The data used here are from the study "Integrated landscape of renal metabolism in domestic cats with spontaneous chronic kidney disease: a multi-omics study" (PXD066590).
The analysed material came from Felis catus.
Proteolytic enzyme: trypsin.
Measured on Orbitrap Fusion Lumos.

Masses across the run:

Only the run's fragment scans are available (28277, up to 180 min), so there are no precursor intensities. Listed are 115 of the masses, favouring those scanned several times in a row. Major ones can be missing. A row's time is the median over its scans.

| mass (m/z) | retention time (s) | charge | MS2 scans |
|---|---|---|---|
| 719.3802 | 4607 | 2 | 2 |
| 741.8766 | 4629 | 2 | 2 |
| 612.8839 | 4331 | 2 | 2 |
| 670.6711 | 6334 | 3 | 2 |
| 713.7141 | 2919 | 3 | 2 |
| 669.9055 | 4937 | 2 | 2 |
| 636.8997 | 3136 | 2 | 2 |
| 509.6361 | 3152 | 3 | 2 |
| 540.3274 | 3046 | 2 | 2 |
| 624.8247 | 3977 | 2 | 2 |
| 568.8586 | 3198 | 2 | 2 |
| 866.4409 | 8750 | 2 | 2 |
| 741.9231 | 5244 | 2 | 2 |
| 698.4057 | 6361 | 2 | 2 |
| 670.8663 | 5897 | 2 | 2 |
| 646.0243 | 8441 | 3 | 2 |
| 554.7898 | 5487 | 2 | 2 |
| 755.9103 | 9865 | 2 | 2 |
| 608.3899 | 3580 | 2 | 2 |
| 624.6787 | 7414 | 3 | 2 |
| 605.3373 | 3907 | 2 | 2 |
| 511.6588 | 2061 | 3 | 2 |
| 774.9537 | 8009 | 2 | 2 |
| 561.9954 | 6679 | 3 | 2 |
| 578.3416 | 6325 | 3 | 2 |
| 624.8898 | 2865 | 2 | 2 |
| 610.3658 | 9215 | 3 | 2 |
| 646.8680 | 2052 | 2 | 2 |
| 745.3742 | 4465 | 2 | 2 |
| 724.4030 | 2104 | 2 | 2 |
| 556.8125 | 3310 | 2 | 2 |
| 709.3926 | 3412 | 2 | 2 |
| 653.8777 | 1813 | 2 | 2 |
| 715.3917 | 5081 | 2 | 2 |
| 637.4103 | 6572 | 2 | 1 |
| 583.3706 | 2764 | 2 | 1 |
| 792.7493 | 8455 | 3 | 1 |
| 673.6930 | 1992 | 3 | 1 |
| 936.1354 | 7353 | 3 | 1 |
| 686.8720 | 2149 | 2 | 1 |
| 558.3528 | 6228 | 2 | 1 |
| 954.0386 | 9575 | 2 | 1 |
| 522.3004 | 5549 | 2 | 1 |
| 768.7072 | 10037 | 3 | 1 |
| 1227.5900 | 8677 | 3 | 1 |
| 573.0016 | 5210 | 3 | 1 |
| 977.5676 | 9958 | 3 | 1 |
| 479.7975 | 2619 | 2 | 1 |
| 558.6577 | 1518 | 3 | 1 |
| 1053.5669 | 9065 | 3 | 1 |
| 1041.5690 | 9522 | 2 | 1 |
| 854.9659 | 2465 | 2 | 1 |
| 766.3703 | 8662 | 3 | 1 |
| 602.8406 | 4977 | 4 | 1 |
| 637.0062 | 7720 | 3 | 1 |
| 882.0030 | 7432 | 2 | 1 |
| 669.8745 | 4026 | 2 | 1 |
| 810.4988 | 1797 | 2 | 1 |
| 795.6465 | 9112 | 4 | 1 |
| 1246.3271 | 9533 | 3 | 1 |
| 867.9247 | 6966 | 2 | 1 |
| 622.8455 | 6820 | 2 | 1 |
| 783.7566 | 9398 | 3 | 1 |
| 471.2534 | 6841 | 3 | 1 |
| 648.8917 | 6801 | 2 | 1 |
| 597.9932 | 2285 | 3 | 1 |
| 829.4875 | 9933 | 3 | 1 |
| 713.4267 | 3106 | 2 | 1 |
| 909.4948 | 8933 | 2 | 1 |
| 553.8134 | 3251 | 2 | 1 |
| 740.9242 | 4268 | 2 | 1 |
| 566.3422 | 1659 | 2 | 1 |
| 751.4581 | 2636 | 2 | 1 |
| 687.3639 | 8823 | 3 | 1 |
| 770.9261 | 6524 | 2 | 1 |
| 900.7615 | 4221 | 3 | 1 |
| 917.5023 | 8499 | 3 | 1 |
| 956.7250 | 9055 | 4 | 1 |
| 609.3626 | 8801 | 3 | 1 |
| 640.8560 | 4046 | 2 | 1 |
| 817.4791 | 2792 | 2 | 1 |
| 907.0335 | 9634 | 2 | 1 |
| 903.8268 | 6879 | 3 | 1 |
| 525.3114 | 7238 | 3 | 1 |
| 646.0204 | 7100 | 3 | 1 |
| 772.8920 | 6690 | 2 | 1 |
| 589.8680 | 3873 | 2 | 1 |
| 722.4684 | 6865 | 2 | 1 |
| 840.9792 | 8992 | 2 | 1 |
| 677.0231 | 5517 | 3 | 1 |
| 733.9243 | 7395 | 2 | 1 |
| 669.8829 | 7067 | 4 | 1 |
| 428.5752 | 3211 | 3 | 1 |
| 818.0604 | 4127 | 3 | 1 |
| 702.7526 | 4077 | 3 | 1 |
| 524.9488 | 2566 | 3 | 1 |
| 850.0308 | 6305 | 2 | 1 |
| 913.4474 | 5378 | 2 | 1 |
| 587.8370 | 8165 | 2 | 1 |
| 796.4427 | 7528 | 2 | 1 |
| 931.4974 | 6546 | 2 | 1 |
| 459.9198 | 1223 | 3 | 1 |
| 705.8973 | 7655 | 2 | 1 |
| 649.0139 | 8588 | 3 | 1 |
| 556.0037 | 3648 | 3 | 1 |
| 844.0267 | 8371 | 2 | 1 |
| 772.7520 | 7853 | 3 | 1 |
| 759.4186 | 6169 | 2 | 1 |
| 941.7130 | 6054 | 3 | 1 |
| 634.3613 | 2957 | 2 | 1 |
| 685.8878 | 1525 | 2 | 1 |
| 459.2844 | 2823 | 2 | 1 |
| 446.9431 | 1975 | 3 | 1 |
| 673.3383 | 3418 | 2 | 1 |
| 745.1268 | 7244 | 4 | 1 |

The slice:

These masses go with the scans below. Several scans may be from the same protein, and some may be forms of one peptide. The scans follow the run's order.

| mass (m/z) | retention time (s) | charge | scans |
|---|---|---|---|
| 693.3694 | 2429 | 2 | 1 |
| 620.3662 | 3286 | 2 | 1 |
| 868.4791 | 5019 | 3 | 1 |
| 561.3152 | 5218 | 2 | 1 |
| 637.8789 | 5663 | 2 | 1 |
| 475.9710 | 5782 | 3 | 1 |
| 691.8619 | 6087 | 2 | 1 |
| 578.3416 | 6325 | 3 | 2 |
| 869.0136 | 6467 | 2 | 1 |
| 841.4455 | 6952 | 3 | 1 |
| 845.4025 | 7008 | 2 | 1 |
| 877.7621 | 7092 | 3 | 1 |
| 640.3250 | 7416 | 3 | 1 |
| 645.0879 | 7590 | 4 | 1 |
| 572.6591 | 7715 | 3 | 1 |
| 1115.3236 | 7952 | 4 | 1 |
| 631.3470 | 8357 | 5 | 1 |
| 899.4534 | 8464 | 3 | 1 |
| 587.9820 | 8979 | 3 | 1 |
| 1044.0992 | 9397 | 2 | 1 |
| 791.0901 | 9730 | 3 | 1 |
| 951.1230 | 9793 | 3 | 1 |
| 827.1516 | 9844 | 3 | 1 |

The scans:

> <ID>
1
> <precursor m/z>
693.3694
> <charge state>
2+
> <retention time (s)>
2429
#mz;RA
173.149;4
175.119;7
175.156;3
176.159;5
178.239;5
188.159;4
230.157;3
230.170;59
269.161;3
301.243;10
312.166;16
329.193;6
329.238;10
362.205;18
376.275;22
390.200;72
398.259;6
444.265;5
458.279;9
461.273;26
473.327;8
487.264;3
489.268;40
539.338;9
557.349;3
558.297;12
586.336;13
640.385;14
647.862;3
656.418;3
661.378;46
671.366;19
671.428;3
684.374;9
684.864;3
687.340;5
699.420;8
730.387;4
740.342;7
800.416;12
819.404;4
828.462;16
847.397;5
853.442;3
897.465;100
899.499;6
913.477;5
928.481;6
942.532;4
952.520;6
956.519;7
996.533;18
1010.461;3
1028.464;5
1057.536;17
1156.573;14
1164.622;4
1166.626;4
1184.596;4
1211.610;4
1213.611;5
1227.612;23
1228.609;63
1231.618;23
Putative peptide: (+229.16)-C(+57.02)VPC(+57.02)TYK(+229.16), confident, 99%
Ions assigned:
y5 897.465
b1 390.200
tag ion 230.170
b2 489.268
a2 461.273
y1 376.275
y6 996.533
a1 362.205
y3 640.385
y4 800.416
y2 539.338
b5 847.397
a5 819.404
b6 1010.461
Probable second peptide in the scan: (+229.16)-VEQIEAGTPGR/2 at m/z 693.38, with y1 175.119, y3 329.193, b2 458.279, y5 487.264, y6 558.297, b3 586.336, y7 687.340, b4 699.420, b5 828.462, b6 899.499, y9 928.481, b7 956.519

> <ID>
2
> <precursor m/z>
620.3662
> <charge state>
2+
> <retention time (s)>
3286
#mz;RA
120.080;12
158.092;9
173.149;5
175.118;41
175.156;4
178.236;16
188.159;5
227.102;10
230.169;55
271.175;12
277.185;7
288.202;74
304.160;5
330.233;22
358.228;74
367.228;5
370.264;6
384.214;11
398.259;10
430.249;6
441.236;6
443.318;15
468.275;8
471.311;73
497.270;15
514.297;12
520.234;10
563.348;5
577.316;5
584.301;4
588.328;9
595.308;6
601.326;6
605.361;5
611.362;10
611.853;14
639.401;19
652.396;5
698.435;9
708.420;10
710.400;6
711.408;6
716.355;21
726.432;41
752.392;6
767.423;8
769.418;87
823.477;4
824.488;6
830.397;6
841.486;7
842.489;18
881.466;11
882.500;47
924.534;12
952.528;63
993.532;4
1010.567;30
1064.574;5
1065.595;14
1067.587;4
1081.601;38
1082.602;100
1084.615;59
Putative peptide: (+229.16)-QLPASPELR, confident, 99%
Ions assigned:
y7 769.418
y2 288.202
b1 358.228
b2 471.311
b7 952.528
tag ion 230.169
y8 882.500
y1 175.118
b5 726.432
a1 330.233
b4 639.401
a2 443.318
y4-NH3 497.270
p-NH3++ 611.853
y2-NH3 271.175
y4 514.297
a7 924.534
b5-H2O 708.420
p-H2O++ 611.362
internal PE 227.102
y1-NH3 158.092
a5 698.435
y5 601.326
internal PASPEL 595.308
y7-NH3 752.392
b6 823.477
y5-NH3 584.301

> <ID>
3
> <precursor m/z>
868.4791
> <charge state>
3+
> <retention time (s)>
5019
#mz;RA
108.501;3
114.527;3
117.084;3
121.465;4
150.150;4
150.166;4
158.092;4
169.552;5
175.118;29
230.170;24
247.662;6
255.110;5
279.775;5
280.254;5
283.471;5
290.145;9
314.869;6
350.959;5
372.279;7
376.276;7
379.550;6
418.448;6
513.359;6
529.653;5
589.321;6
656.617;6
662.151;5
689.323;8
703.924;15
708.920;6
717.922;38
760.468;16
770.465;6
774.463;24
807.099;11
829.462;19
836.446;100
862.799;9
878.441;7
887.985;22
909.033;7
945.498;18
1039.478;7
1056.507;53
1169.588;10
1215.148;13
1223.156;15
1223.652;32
Putative peptide: ALGK(+229.16)DDFTK(+229.16)IPNGVNGVEDR, fairly confident, 90%
Ions assigned:
y10 1056.507
b9++ 717.922
y1 175.118
b10++ 774.463
tag ion 230.170
y14++ 887.985
b6 829.462
y15++ 945.498
b19++ 1215.148
y18+++ 807.099
y11 1169.588
p-NH3+++ 862.799
y2 290.145
y6 689.323
y10-NH3 1039.478
b9-H2O++ 708.920
y1-NH3 158.092

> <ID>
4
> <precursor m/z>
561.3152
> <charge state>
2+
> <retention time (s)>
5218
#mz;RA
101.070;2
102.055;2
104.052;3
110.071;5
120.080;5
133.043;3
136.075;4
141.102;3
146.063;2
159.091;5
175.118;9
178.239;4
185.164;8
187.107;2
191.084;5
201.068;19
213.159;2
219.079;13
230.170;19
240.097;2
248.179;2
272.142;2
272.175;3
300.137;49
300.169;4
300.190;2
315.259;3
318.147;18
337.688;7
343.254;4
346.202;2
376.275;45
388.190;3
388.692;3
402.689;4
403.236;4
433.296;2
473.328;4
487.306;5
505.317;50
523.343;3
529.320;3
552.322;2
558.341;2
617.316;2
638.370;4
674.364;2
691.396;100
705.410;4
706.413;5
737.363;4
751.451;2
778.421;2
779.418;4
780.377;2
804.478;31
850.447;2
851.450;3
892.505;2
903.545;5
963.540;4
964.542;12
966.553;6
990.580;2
Putative peptide: MSVIWEK(+229.16), confident, 99%
Ions assigned:
y3 691.396
y2 505.317
b3-H2O 300.137
y1 376.275
y4 804.478
tag ion 230.170
b2-H2O 201.068
b3 318.147
b2 219.079
internal VI-CO 185.164
y2-H2O 487.306
a2 191.084
Imm-W 159.091
y5 903.545
internal IW 300.169
Imm-M 104.052
internal IW-CO 272.175
internal SVI 300.190
y6 990.580
b5 617.316
Imm-E 102.055
internal SV 187.107
y3-NH3 674.364
internal VI 213.159

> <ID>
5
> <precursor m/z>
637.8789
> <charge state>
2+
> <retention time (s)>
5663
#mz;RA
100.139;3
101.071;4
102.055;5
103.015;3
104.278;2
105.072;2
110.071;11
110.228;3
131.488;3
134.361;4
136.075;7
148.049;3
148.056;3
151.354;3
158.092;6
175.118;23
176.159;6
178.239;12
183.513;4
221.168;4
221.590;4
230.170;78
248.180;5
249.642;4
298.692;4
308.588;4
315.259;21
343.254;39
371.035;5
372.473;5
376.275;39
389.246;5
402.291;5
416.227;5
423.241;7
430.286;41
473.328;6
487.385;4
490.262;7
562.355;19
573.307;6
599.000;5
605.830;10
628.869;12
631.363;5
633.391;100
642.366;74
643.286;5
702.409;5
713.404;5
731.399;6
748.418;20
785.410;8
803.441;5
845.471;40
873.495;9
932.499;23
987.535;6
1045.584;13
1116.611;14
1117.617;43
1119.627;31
Putative peptide: (+229.16)-LSPN(+0.98)AWK(+229.16), confident, 99%
Ions assigned:
y3 633.391
tag ion 230.170
b4 642.366
b2 430.286
y5 845.471
y1 376.275
b1 343.254
y6 932.499
a1 315.259
y4 748.418
y2 562.355
p-H2O++ 628.869
y5++ 423.241
a2 402.291
b5 713.404

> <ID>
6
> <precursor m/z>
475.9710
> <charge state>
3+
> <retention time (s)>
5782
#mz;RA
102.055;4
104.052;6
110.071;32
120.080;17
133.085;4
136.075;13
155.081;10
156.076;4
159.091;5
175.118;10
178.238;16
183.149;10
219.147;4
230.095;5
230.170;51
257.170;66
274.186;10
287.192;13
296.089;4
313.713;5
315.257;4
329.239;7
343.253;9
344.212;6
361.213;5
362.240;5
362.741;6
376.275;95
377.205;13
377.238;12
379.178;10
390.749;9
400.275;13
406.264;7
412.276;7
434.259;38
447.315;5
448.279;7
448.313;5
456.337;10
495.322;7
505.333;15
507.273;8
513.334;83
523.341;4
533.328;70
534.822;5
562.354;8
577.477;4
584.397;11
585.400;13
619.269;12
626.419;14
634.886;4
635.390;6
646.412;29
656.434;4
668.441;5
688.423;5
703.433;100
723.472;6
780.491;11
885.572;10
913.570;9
Putative peptide: (+229.16)-GFVLGPIHK(+229.16), confident, 99%
Ions assigned:
b5 703.433
y1 376.275
y2 513.334
b3 533.328
y2++ 257.170
tag ion 230.170
b2 434.259
Imm-H 110.071
b4 646.412
Imm-F 120.080
a3 505.333
y3 626.419
b1 287.192
y5 780.491
a7 885.572
internal GP 155.081
b7 913.570
y5++ 390.749
y2-H2O 495.322
a2 406.264
y4 723.472
y3++ 313.713
y4++ 362.240

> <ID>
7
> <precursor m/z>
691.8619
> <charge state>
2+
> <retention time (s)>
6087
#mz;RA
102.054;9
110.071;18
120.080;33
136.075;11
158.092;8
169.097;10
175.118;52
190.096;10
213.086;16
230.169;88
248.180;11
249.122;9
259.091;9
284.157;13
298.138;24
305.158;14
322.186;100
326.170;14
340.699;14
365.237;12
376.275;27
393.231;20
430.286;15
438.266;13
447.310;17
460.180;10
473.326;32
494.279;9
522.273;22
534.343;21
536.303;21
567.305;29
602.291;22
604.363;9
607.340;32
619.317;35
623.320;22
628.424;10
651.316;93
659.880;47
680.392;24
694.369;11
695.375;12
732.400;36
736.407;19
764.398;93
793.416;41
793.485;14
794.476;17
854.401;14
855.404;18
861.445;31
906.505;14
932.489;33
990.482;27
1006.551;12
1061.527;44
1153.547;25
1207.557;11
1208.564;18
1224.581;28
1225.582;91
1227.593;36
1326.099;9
Putative peptide: (+229.16)-YEEIPAEFR, confident, 99%
Ions assigned:
y2 322.186
b4 764.398
b3 651.316
tag ion 230.169
y1 175.118
b7 1061.527
y6 732.400
y5 619.317
Imm-F 120.080
b6 932.489
b5 861.445
y8 990.482
internal PAE 298.138
a3 623.320
b2 522.273
y5-NH3 602.291
b1 393.231
a4 736.407
y2-NH3 305.158
a1 365.237
Imm-Y 136.075
internal PA 169.097
Imm-E 102.054
a2 494.279
internal EE 259.091
y1-NH3 158.092
Probable second peptide in the scan: (+229.16)-AHEILPDLVC(+57.02)C(+57.02)SAK(+229.16)/3 at m/z 691.04, with y1 376.275, b2 438.266, y2 447.310, y3 534.343, b3 567.305, b4 680.392, y4 694.369, y5 854.401

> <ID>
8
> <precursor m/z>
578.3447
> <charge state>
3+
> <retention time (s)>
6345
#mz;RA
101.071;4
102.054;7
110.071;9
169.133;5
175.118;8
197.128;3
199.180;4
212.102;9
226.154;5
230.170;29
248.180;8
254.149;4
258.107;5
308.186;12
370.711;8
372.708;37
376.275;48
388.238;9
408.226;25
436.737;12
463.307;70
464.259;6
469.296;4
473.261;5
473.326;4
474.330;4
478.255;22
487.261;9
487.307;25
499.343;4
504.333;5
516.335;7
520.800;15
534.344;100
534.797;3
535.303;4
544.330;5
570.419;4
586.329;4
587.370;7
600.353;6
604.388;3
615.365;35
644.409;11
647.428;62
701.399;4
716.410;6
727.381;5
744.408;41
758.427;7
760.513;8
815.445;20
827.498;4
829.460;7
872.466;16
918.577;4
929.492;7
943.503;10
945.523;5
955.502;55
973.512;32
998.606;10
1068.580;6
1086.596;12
Putative peptide: (+229.16)-GTVQEAGTLLASK(+229.16), confident, 99%
Ions assigned:
y3 534.344
y2 463.307
y4 647.428
b8-H2O 955.502
y1 376.275
b5 744.408
b4 615.365
b8 973.512
tag ion 230.170
b3 487.307
b6 815.445
b7 872.466
b9 1086.596
b2 388.238
y5 760.513
y3-H2O 516.335
a4 587.370
Imm-E 102.054
a5 716.410
b9-H2O 1068.580
internal QE 258.107
a8 945.523
b5-NH3 727.381
y7 918.577
b3-H2O 469.296
Imm-Q 101.071

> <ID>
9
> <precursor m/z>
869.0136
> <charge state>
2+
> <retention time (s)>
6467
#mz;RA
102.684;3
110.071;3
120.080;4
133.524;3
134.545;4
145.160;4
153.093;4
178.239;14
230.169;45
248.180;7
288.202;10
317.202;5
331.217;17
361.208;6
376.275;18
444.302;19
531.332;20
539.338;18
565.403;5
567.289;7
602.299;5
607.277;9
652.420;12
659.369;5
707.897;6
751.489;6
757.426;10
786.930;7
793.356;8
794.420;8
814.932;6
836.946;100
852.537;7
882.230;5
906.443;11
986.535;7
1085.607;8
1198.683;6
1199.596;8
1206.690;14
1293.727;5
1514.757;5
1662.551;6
Putative peptide: (+229.16)-TLSPEQTVLYK(+229.16), confident, 99%
Ions assigned:
tag ion 230.169
b3 531.332
b2 444.302
y2 539.338
y1 376.275
b1 331.217
y8 1206.690
y3 652.420
b5 757.426
b8 1085.607
y5 852.537
b7 986.535
y4 751.489
b9 1198.683
y9 1293.727

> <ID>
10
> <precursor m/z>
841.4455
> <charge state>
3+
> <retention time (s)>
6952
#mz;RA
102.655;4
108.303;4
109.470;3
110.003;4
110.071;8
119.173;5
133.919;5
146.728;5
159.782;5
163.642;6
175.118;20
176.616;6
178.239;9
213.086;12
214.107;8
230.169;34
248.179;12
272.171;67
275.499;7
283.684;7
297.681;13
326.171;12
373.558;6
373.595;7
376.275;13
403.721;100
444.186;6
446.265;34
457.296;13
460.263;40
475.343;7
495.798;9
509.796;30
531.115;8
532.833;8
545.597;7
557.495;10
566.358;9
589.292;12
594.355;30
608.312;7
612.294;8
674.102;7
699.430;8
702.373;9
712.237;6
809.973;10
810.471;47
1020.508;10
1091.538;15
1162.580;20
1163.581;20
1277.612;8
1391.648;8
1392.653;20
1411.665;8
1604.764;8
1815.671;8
Putative peptide: (+229.16)-VAGHPDIVINN(+0.98)AAGNFISPTER, tentative, 40%
Ions assigned:
b6++ 403.721
b7++ 460.263
tag ion 230.169
b8++ 509.796
b4 594.355
y1 175.118
y11 isotope 1163.581
y11 1162.580
y10 1091.538
b4++ 297.681
b3 457.296
internal PD 213.086
y5 589.292
internal PDI 326.171
y9 1020.508
a4 566.358
y6 702.373
Imm-H 110.071
y13 1391.648
y12 1277.612

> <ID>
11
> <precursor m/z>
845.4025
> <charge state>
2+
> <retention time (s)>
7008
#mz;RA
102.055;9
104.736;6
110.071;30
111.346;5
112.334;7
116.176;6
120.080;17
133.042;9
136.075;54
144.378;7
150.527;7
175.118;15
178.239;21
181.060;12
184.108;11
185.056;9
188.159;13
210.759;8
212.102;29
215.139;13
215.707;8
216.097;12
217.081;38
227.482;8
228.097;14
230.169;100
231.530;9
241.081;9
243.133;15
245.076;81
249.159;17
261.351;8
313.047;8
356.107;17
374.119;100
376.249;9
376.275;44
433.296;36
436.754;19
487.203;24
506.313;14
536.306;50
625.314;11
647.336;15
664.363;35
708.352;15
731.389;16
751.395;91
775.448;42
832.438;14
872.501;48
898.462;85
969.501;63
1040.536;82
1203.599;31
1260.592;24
Putative peptide: DEELYAAFSQC(+57.02)K(+229.16), confident, 99%
Ions assigned:
b3 374.119
tag ion 230.169
y4 751.395
y5 898.462
y7 1040.536
b2 245.076
y6 969.501
Imm-Y 136.075
y2 536.306
y1 376.275
a2 217.081
y3 664.363
y8 1203.599
b4 487.203
Imm-F 120.080
b3-H2O 356.107
y3-NH3 647.336
internal EL 243.133
internal EL-CO 215.139
internal SQ 216.097
Imm-E 102.055
Imm-C(cam) 133.042

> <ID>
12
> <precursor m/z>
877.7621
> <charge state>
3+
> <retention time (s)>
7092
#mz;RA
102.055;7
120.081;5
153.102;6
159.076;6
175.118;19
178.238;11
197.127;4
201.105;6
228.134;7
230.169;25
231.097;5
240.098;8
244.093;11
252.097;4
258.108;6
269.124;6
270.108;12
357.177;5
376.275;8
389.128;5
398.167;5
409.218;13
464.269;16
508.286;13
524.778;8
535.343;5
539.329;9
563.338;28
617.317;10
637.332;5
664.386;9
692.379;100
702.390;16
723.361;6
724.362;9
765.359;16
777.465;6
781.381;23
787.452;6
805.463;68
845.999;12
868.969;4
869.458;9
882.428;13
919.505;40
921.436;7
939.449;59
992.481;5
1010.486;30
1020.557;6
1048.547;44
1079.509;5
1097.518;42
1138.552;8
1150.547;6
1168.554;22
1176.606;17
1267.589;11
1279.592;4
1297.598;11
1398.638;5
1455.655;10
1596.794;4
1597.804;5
Putative peptide: (+229.16)-SFVEINEQGTEASAGTGSEVSFR, confident, 99%
Ions assigned:
b4 692.379
b5 805.463
y9 939.449
b7 1048.547
y11 1097.518
b6 919.505
y10 1010.486
b3 563.338
tag ion 230.169
y7 781.381
y12 1168.554
y1 175.118
b8 1176.606
b2 464.269
y3 409.218
y8 882.428
y4 508.286
internal NE 244.093
y13 1297.598
y15 1455.655
y6 724.362
a4 664.386
internal EQ-H2O 240.098
Imm-E 102.055
internal IN 228.134
y9-H2O 921.436
internal GT 159.076
b5-H2O 787.452
a5 777.465
a7 1020.557
y12-H2O 1150.547
internal EQ 258.108
y14 1398.638
y11-H2O 1079.509
y10-H2O 992.481
y5 637.332
a3 535.343
internal TE 231.097
internal EIN 357.177
Imm-F 120.081
y13-H2O 1279.592

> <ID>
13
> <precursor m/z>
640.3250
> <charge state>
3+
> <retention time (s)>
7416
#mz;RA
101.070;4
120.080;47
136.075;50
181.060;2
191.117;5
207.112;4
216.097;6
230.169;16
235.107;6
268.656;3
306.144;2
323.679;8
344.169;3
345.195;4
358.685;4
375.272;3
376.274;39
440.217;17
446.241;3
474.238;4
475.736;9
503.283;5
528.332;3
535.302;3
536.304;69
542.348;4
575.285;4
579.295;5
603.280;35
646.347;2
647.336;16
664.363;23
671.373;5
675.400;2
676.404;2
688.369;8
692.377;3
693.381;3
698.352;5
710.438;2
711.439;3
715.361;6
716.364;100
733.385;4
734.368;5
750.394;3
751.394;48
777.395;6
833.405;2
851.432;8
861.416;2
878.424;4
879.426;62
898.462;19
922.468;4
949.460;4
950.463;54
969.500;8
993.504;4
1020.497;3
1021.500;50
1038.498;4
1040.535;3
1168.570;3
Compared with scan 11, the neutral mass is about 229.16 Da heavier. Recurring here: scan 11's y1, y2, y3, y4, y5, y6 and y7. Shifted by that mass: that scan's b2 to 474.238, b3 to 603.280, b4 to 716.364.
Putative peptide: (+229.16)-DEELYAAFSQC(+57.02)K(+229.16), confident, 99%
Ions assigned:
b4 716.364
y2 536.304
b5 879.426
b6 950.463
b7 1021.500
Imm-Y 136.075
y4 751.394
Imm-F 120.080
y1 376.274
b3 603.280
y3 664.363
y5 898.462
tag ion 230.169
y3-NH3 647.336
a5 851.432
a4 688.369
y6 969.500
internal YA 235.107
internal SQ 216.097
b4-H2O 698.352
y4-NH3 734.368
internal YA-CO 207.112
b2 474.238
a3 575.285
Imm-Q 101.070
a7 993.504
b1 345.195
y4-H2O 733.385
a6 922.468
y7 1040.535
a2 446.241
y2++ 268.656
b8 1168.570
internal YAA 306.144
b5-H2O 861.416

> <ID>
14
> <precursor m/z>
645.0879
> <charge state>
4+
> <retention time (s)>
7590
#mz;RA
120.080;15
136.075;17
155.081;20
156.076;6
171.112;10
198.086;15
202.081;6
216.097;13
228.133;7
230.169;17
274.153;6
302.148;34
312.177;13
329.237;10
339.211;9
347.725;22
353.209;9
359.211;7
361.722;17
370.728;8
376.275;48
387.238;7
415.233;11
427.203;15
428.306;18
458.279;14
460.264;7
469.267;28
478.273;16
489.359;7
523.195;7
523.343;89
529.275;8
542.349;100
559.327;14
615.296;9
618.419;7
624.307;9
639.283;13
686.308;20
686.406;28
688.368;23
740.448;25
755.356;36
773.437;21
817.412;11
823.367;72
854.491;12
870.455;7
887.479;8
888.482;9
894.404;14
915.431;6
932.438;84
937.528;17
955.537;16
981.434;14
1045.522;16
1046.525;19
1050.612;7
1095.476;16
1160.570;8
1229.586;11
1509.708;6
Putative peptide: (+229.16)-VVNPTNTIPGFLNSAPSPDDRH, confident, 99%
Ions assigned:
b3 542.349
y7 823.367
y14++ 755.356
internal PGF 302.148
b5 740.448
b2 428.306
tag ion 230.169
b7-H2O 937.528
b7 955.537
y10 1095.476
Imm-F 120.080
y3 427.203
y9 981.434
y8 894.404
y5 639.283
y2 312.177
b6 854.491
internal IPGF 415.233
b1 329.237
internal PGFLN 529.275
b8-H2O 1050.612
y1 156.076
y14 1509.708

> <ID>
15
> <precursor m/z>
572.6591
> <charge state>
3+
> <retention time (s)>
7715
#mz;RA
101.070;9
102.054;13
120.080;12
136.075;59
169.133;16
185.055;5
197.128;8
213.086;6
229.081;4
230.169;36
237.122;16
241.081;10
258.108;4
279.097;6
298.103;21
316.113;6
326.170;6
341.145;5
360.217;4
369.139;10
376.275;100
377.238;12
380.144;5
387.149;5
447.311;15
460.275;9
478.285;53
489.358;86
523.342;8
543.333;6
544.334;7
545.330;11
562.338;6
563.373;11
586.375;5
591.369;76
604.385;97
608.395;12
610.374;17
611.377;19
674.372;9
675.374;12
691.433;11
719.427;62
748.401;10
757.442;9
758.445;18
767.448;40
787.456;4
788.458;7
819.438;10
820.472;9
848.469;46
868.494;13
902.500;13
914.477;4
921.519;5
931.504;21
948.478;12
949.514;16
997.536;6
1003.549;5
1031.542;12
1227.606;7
Putative peptide: (+229.16)-FTLQETYDLK(+229.16), confident, 99%
Ions assigned:
y1 376.275
y3 604.385
y2 489.358
b3 591.369
b4 719.427
Imm-Y 136.075
b2 478.285
b5 848.469
y4 767.448
tag ion 230.169
b6-H2O 931.504
b6 949.514
Imm-E 102.054
y5 868.494
b1 377.238
Imm-F 120.080
a4 691.433
a3 563.373
Imm-Q 101.070
a5 820.472
b2-H2O 460.275
b8 1227.606
y6 997.536
internal YD 279.097
y3-H2O 586.375
a6 921.519
internal TYD 380.144
internal QE 258.108

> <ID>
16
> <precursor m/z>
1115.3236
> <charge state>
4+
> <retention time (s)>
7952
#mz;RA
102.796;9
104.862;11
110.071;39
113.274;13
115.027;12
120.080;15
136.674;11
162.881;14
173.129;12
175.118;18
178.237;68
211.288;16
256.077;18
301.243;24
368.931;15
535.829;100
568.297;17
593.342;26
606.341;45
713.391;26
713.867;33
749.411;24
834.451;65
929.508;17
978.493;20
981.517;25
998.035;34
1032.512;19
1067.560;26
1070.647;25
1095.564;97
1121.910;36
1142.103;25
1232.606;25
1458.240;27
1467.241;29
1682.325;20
Putative peptide: (+229.16)-VYNLDFNPPHVHGIDDITGEPLVQQEDDK(+229.16)PEAVAAR as its M+1 isotope, leaning, 75%
Ions assigned:
y8++ 535.829
b7 1095.564
b5 834.451
b3 606.341
Imm-H 110.071
y16++ 998.035
b10++ 713.867
y25-NH3++ 1458.240
y7 713.391
y9++ 593.342
y8 1070.647
b6 981.517
a1 301.243
y1 175.118
internal PPHVH 568.297
Imm-F 120.080

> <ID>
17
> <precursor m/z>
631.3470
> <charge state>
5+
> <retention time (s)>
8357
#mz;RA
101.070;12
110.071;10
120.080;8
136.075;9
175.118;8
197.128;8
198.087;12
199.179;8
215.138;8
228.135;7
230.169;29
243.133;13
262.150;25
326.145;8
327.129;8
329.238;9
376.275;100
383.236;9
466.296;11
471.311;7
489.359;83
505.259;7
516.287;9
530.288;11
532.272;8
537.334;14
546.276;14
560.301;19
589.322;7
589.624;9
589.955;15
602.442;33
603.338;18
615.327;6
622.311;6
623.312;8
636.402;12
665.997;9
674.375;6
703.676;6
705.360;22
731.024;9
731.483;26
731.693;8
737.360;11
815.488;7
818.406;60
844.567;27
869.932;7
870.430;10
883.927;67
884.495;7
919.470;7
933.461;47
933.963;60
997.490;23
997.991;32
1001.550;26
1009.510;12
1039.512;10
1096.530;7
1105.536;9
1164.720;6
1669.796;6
Putative peptide: (+229.16)-VHAVQC(+57.02)DVRDPEMVQNTVLELIK(+229.16) as its M+1 isotope, confident, 98%
Ions assigned:
y1 376.275
y2 489.359
b13++ 883.927
b12++ 818.406
b14++ isotope 933.963
b14++ 933.461
y3 602.442
b15++ isotope 997.991
tag ion 230.169
y5 844.567
y4 731.483
b15++ 997.490
b10++ 705.360
b13+++ isotope 589.955
b3 537.334
internal LE 243.133
Imm-Q 101.070
b4 636.402
b2 466.296
Imm-H 110.071
b7 1039.512
b1 329.238
b13+++ 589.624
internal LE-CO 215.138
b17-NH3++ 1096.530
internal VQ 228.135

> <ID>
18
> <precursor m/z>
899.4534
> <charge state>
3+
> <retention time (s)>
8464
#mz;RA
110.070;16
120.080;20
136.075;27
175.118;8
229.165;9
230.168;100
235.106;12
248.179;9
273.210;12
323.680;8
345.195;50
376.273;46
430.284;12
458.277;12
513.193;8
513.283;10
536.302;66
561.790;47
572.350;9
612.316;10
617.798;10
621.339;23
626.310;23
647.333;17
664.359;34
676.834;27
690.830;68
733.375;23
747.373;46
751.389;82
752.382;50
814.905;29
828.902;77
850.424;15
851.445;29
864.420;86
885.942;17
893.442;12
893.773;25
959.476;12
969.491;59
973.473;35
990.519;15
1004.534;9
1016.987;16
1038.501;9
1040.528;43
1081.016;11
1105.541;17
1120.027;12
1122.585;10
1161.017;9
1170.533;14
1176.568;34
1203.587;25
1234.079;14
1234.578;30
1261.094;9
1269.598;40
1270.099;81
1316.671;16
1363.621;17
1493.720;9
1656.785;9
Compared with scan 13, the neutral mass is about 777.39 Da heavier. Recurring here: scan 13's b1, y1, y2, y3, y4, y6 and y7. Shifted by that mass: that scan's b5 to 1656.785 (b11 here).
Putative peptide: (+229.16)-DLYMVRDEELYAAFSQC(+57.02)K(+229.16), confident, 99%
Ions assigned:
tag ion 230.168
b12++ 864.420
y4 751.389
b11++ 828.902
b9++ 690.830
y2 536.302
y6 969.491
b4 752.382
b1 345.195
b7++ 561.790
y1 376.273
b10++ 747.373
y7 1040.528
b14++ 973.473
y17++ 1176.568
y3 664.359
b8-NH3 1234.578
b5 851.445
Imm-Y 136.075
y8 1203.587
p-NH3+++ 893.773
b3 621.339
b8++ 626.310
y4-H2O 733.375
Imm-F 120.080
b7-NH3 1105.541
b9-NH3 1363.621
y3-NH3 647.333
b15++ 1016.987
y9 1316.671
b6-NH3 990.519
y16++ 1120.027
b2 458.277
internal YA 235.106
p-H2O+++ 893.442
a2 430.284
b16++ 1081.016
b8-NH3++ 617.798
b11 1656.785
y15++ 1038.501

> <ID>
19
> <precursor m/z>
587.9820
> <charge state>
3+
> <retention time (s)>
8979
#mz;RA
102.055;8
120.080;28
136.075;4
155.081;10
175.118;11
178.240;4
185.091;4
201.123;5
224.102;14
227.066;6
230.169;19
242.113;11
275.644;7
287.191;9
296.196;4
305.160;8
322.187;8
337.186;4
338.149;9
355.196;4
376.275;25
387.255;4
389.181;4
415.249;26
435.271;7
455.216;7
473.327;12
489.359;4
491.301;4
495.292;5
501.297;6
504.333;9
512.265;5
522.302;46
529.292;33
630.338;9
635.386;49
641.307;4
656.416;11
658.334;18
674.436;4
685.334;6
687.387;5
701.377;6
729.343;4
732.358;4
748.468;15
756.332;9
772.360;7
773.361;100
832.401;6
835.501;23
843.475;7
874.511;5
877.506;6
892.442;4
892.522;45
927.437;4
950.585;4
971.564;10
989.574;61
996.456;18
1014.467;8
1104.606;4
Putative peptide: (+229.16)-GQNEDPGSLLSLFR, confident, 99%
Ions assigned:
b5 773.361
y9 989.574
y5 635.386
y4 522.302
y8 892.522
b3 529.292
Imm-F 120.080
b2 415.249
y7 835.501
tag ion 230.169
b8-H2O 996.456
b4 658.334
y6 748.468
internal PGS-H2O 224.102
y1 175.118
internal PGS 242.113
y9-H2O 971.564
internal PG 155.081
b5-NH3 756.332
a4 630.338
b1 287.191
Imm-E 102.055
b8 1014.467
y2-NH3 305.160
y2 322.187
y3 435.271
a3 501.297
internal SL 201.123
b3-NH3 512.265
y8-H2O 874.511
y9++ 495.292
internal PGSL 355.196
b4-NH3 641.307
y10 1104.606
a2 387.255
b7 927.437

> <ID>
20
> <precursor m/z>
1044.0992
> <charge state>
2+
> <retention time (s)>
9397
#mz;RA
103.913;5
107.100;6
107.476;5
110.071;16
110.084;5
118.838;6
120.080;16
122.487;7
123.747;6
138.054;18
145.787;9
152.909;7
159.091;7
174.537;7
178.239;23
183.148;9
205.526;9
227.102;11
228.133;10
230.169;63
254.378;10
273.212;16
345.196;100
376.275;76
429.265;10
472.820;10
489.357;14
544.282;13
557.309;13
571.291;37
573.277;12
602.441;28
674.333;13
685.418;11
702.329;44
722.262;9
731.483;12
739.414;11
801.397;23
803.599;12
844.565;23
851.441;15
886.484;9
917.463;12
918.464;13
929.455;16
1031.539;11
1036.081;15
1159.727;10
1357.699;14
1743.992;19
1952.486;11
Putative peptide: (+229.16)-DPEMVQNTVLELIK(+229.16), confident, 99%
Ions assigned:
b1 345.196
y1 376.275
tag ion 230.169
b4 702.329
b3 571.291
y3 602.441
y5 844.565
b5 801.397
b6 929.455
y2 489.357
a4 674.333
y4 731.483
internal PE 227.102
internal VQ 228.133

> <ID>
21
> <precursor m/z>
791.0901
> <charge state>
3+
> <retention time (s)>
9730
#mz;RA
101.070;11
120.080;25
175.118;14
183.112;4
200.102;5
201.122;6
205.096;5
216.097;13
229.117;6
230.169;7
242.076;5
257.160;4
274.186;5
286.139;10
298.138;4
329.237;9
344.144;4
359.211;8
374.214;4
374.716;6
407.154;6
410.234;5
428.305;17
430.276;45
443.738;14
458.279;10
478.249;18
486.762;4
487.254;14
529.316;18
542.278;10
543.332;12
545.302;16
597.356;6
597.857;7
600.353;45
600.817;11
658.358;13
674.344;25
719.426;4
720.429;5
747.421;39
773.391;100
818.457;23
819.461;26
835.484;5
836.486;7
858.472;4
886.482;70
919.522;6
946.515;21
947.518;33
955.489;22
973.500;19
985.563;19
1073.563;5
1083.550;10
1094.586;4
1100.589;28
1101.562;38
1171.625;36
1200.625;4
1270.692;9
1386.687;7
Putative peptide: (+229.16)-VVN(+0.98)DDLSQVADVLVEDGVVR, confident, 99%
Ions assigned:
b5 773.391
y4 430.276
b8 1101.562
y11 1171.625
y10 1100.589
y6 674.344
b7-H2O 955.489
b7 973.500
y9 985.563
b2 428.305
y5 545.302
y1 175.118
b4 658.358
internal SQ 216.097
b3 543.332
Imm-Q 101.070
internal VAD 286.139
b8-H2O 1083.550
y12 1270.692
b1 329.237
tag ion 230.169
b11 1386.687
internal DL 229.117
internal LS 201.122
a8 1073.563
y2 274.186
internal DDL 344.144
internal LS-H2O 183.112
b9 1200.625
y2-NH3 257.160

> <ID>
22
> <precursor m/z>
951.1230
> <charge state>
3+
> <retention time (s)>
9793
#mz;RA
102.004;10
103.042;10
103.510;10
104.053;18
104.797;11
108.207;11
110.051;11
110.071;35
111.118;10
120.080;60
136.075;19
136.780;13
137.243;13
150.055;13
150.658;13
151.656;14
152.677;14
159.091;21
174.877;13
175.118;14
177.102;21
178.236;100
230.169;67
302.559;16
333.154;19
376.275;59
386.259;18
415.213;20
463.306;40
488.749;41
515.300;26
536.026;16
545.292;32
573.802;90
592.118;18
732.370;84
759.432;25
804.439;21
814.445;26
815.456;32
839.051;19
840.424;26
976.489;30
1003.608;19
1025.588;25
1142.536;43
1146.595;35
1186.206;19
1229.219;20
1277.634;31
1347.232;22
Putative peptide: (+229.16)-TGQTDPFLGMMMGLGGGMDFDSK(+229.16), fairly confident, 90%
Ions assigned:
b5 732.370
tag ion 230.169
Imm-F 120.080
y1 376.275
y9 1142.536
y2 463.306
b9 1146.595
b10 1277.634
b7 976.489
y5 840.424
Imm-M 104.053

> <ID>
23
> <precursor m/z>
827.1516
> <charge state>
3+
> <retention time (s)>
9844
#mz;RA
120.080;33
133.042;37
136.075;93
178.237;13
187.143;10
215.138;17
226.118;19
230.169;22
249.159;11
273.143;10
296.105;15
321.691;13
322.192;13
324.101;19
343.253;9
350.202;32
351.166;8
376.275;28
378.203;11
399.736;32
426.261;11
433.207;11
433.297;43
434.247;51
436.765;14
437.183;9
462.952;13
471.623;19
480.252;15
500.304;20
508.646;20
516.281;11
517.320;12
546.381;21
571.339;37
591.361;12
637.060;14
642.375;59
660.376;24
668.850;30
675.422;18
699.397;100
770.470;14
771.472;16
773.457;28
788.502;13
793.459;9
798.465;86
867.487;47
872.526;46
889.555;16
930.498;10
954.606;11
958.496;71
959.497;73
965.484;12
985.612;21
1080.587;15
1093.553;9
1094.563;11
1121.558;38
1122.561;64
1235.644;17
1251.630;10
Putative peptide: (+229.16)-TITDIVLNGTAYVTLEIGK(+229.16), confident, 99%
Ions assigned:
Imm-Y 136.075
b6 872.526
y2 433.297
y1 376.275
b5 773.457
b4 660.376
tag ion 230.169
b7 985.612
y3 546.381
y4 675.422
y6 889.555
y6-NH3++ 436.765
y5 788.502

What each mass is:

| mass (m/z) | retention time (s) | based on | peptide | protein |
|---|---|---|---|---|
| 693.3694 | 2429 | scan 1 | (+229.16)-C(+57.02)VPC(+57.02)TYK(+229.16) | ABHD5 |
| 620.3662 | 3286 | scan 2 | (+229.16)-QLPASPELR | RETSAT |
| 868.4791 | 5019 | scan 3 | ALGK(+229.16)DDFTK(+229.16)IPNGVNGVEDR | DPYS |
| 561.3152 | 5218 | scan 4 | MSVIWEK(+229.16) | DPYS |
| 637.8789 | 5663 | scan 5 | (+229.16)-LSPN(+0.98)AWK(+229.16) | NADK |
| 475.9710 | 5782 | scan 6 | (+229.16)-GFVLGPIHK(+229.16) | SLC3A2 |
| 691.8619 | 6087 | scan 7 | (+229.16)-YEEIPAEFR | GFM1 |
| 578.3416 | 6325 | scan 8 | (+229.16)-GTVQEAGTLLASK(+229.16) | ANKMY2 |
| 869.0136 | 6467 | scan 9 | (+229.16)-TLSPEQTVLYK(+229.16) | VWA5A |
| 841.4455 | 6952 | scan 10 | (+229.16)-VAGHPDIVINN(+0.98)AAGNFISPTER (only a guess) | NADK, if the peptide is right |
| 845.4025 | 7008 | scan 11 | DEELYAAFSQC(+57.02)K(+229.16) | DPYS |
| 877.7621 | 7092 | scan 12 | (+229.16)-SFVEINEQGTEASAGTGSEVSFR | SERPINB10 |
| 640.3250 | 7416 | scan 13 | (+229.16)-DEELYAAFSQC(+57.02)K(+229.16) | DPYS |
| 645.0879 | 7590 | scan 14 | (+229.16)-VVNPTNTIPGFLNSAPSPDDRH | SERPINA4 |
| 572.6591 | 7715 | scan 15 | (+229.16)-FTLQETYDLK(+229.16) | SERPINB10 |
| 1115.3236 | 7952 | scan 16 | (+229.16)-VYNLDFNPPHVHGIDDITGEPLVQQEDDK(+229.16)PEAVAAR as its M+1 isotope (uncertain) | AK4, if the peptide is right |
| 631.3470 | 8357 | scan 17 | (+229.16)-VHAVQC(+57.02)DVRDPEMVQNTVLELIK(+229.16) as its M+1 isotope | NADK |
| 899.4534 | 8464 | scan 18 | (+229.16)-DLYMVRDEELYAAFSQC(+57.02)K(+229.16) | DPYS |
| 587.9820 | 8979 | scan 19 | (+229.16)-GQNEDPGSLLSLFR | SLC3A2 |
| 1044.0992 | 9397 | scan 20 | (+229.16)-DPEMVQNTVLELIK(+229.16) | NADK |
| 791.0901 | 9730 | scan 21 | (+229.16)-VVN(+0.98)DDLSQVADVLVEDGVVR | DPYS |
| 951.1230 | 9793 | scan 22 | (+229.16)-TGQTDPFLGMMMGLGGGMDFDSK(+229.16) | SIRT2 |
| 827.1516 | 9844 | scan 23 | (+229.16)-TITDIVLNGTAYVTLEIGK(+229.16) | NADK |

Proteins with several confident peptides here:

- Scans 3, 4, 11, 13, 18 and 21: 5 peptides of Dihydropyrimidinase (DPYS, I4DDA6). These scans cover residues 14-33, 166-183 and 336-362 of its 519 residues.
- Scans 5, 17, 20 and 23: 4 peptides of 2,4-dienoyl-CoA reductase 1 (NADK, A0ABI7YMC4). These scans cover residues 308-330 and 353-378 of its 532 residues. Scan 10 may belong here too.
- Scans 6 and 19: 2 peptides of Glycosyl hydrolase family 13 catalytic domain-containing protein (SLC3A2, A0ABI8A966). These scans cover residues 160-168 and 414-427 of its 528 residues.
- Scans 12 and 15: 2 peptides of Serpin B10 (SERPINB10, A0ABI7X796). These scans cover residues 293-302 and 339-361 of its 396 residues.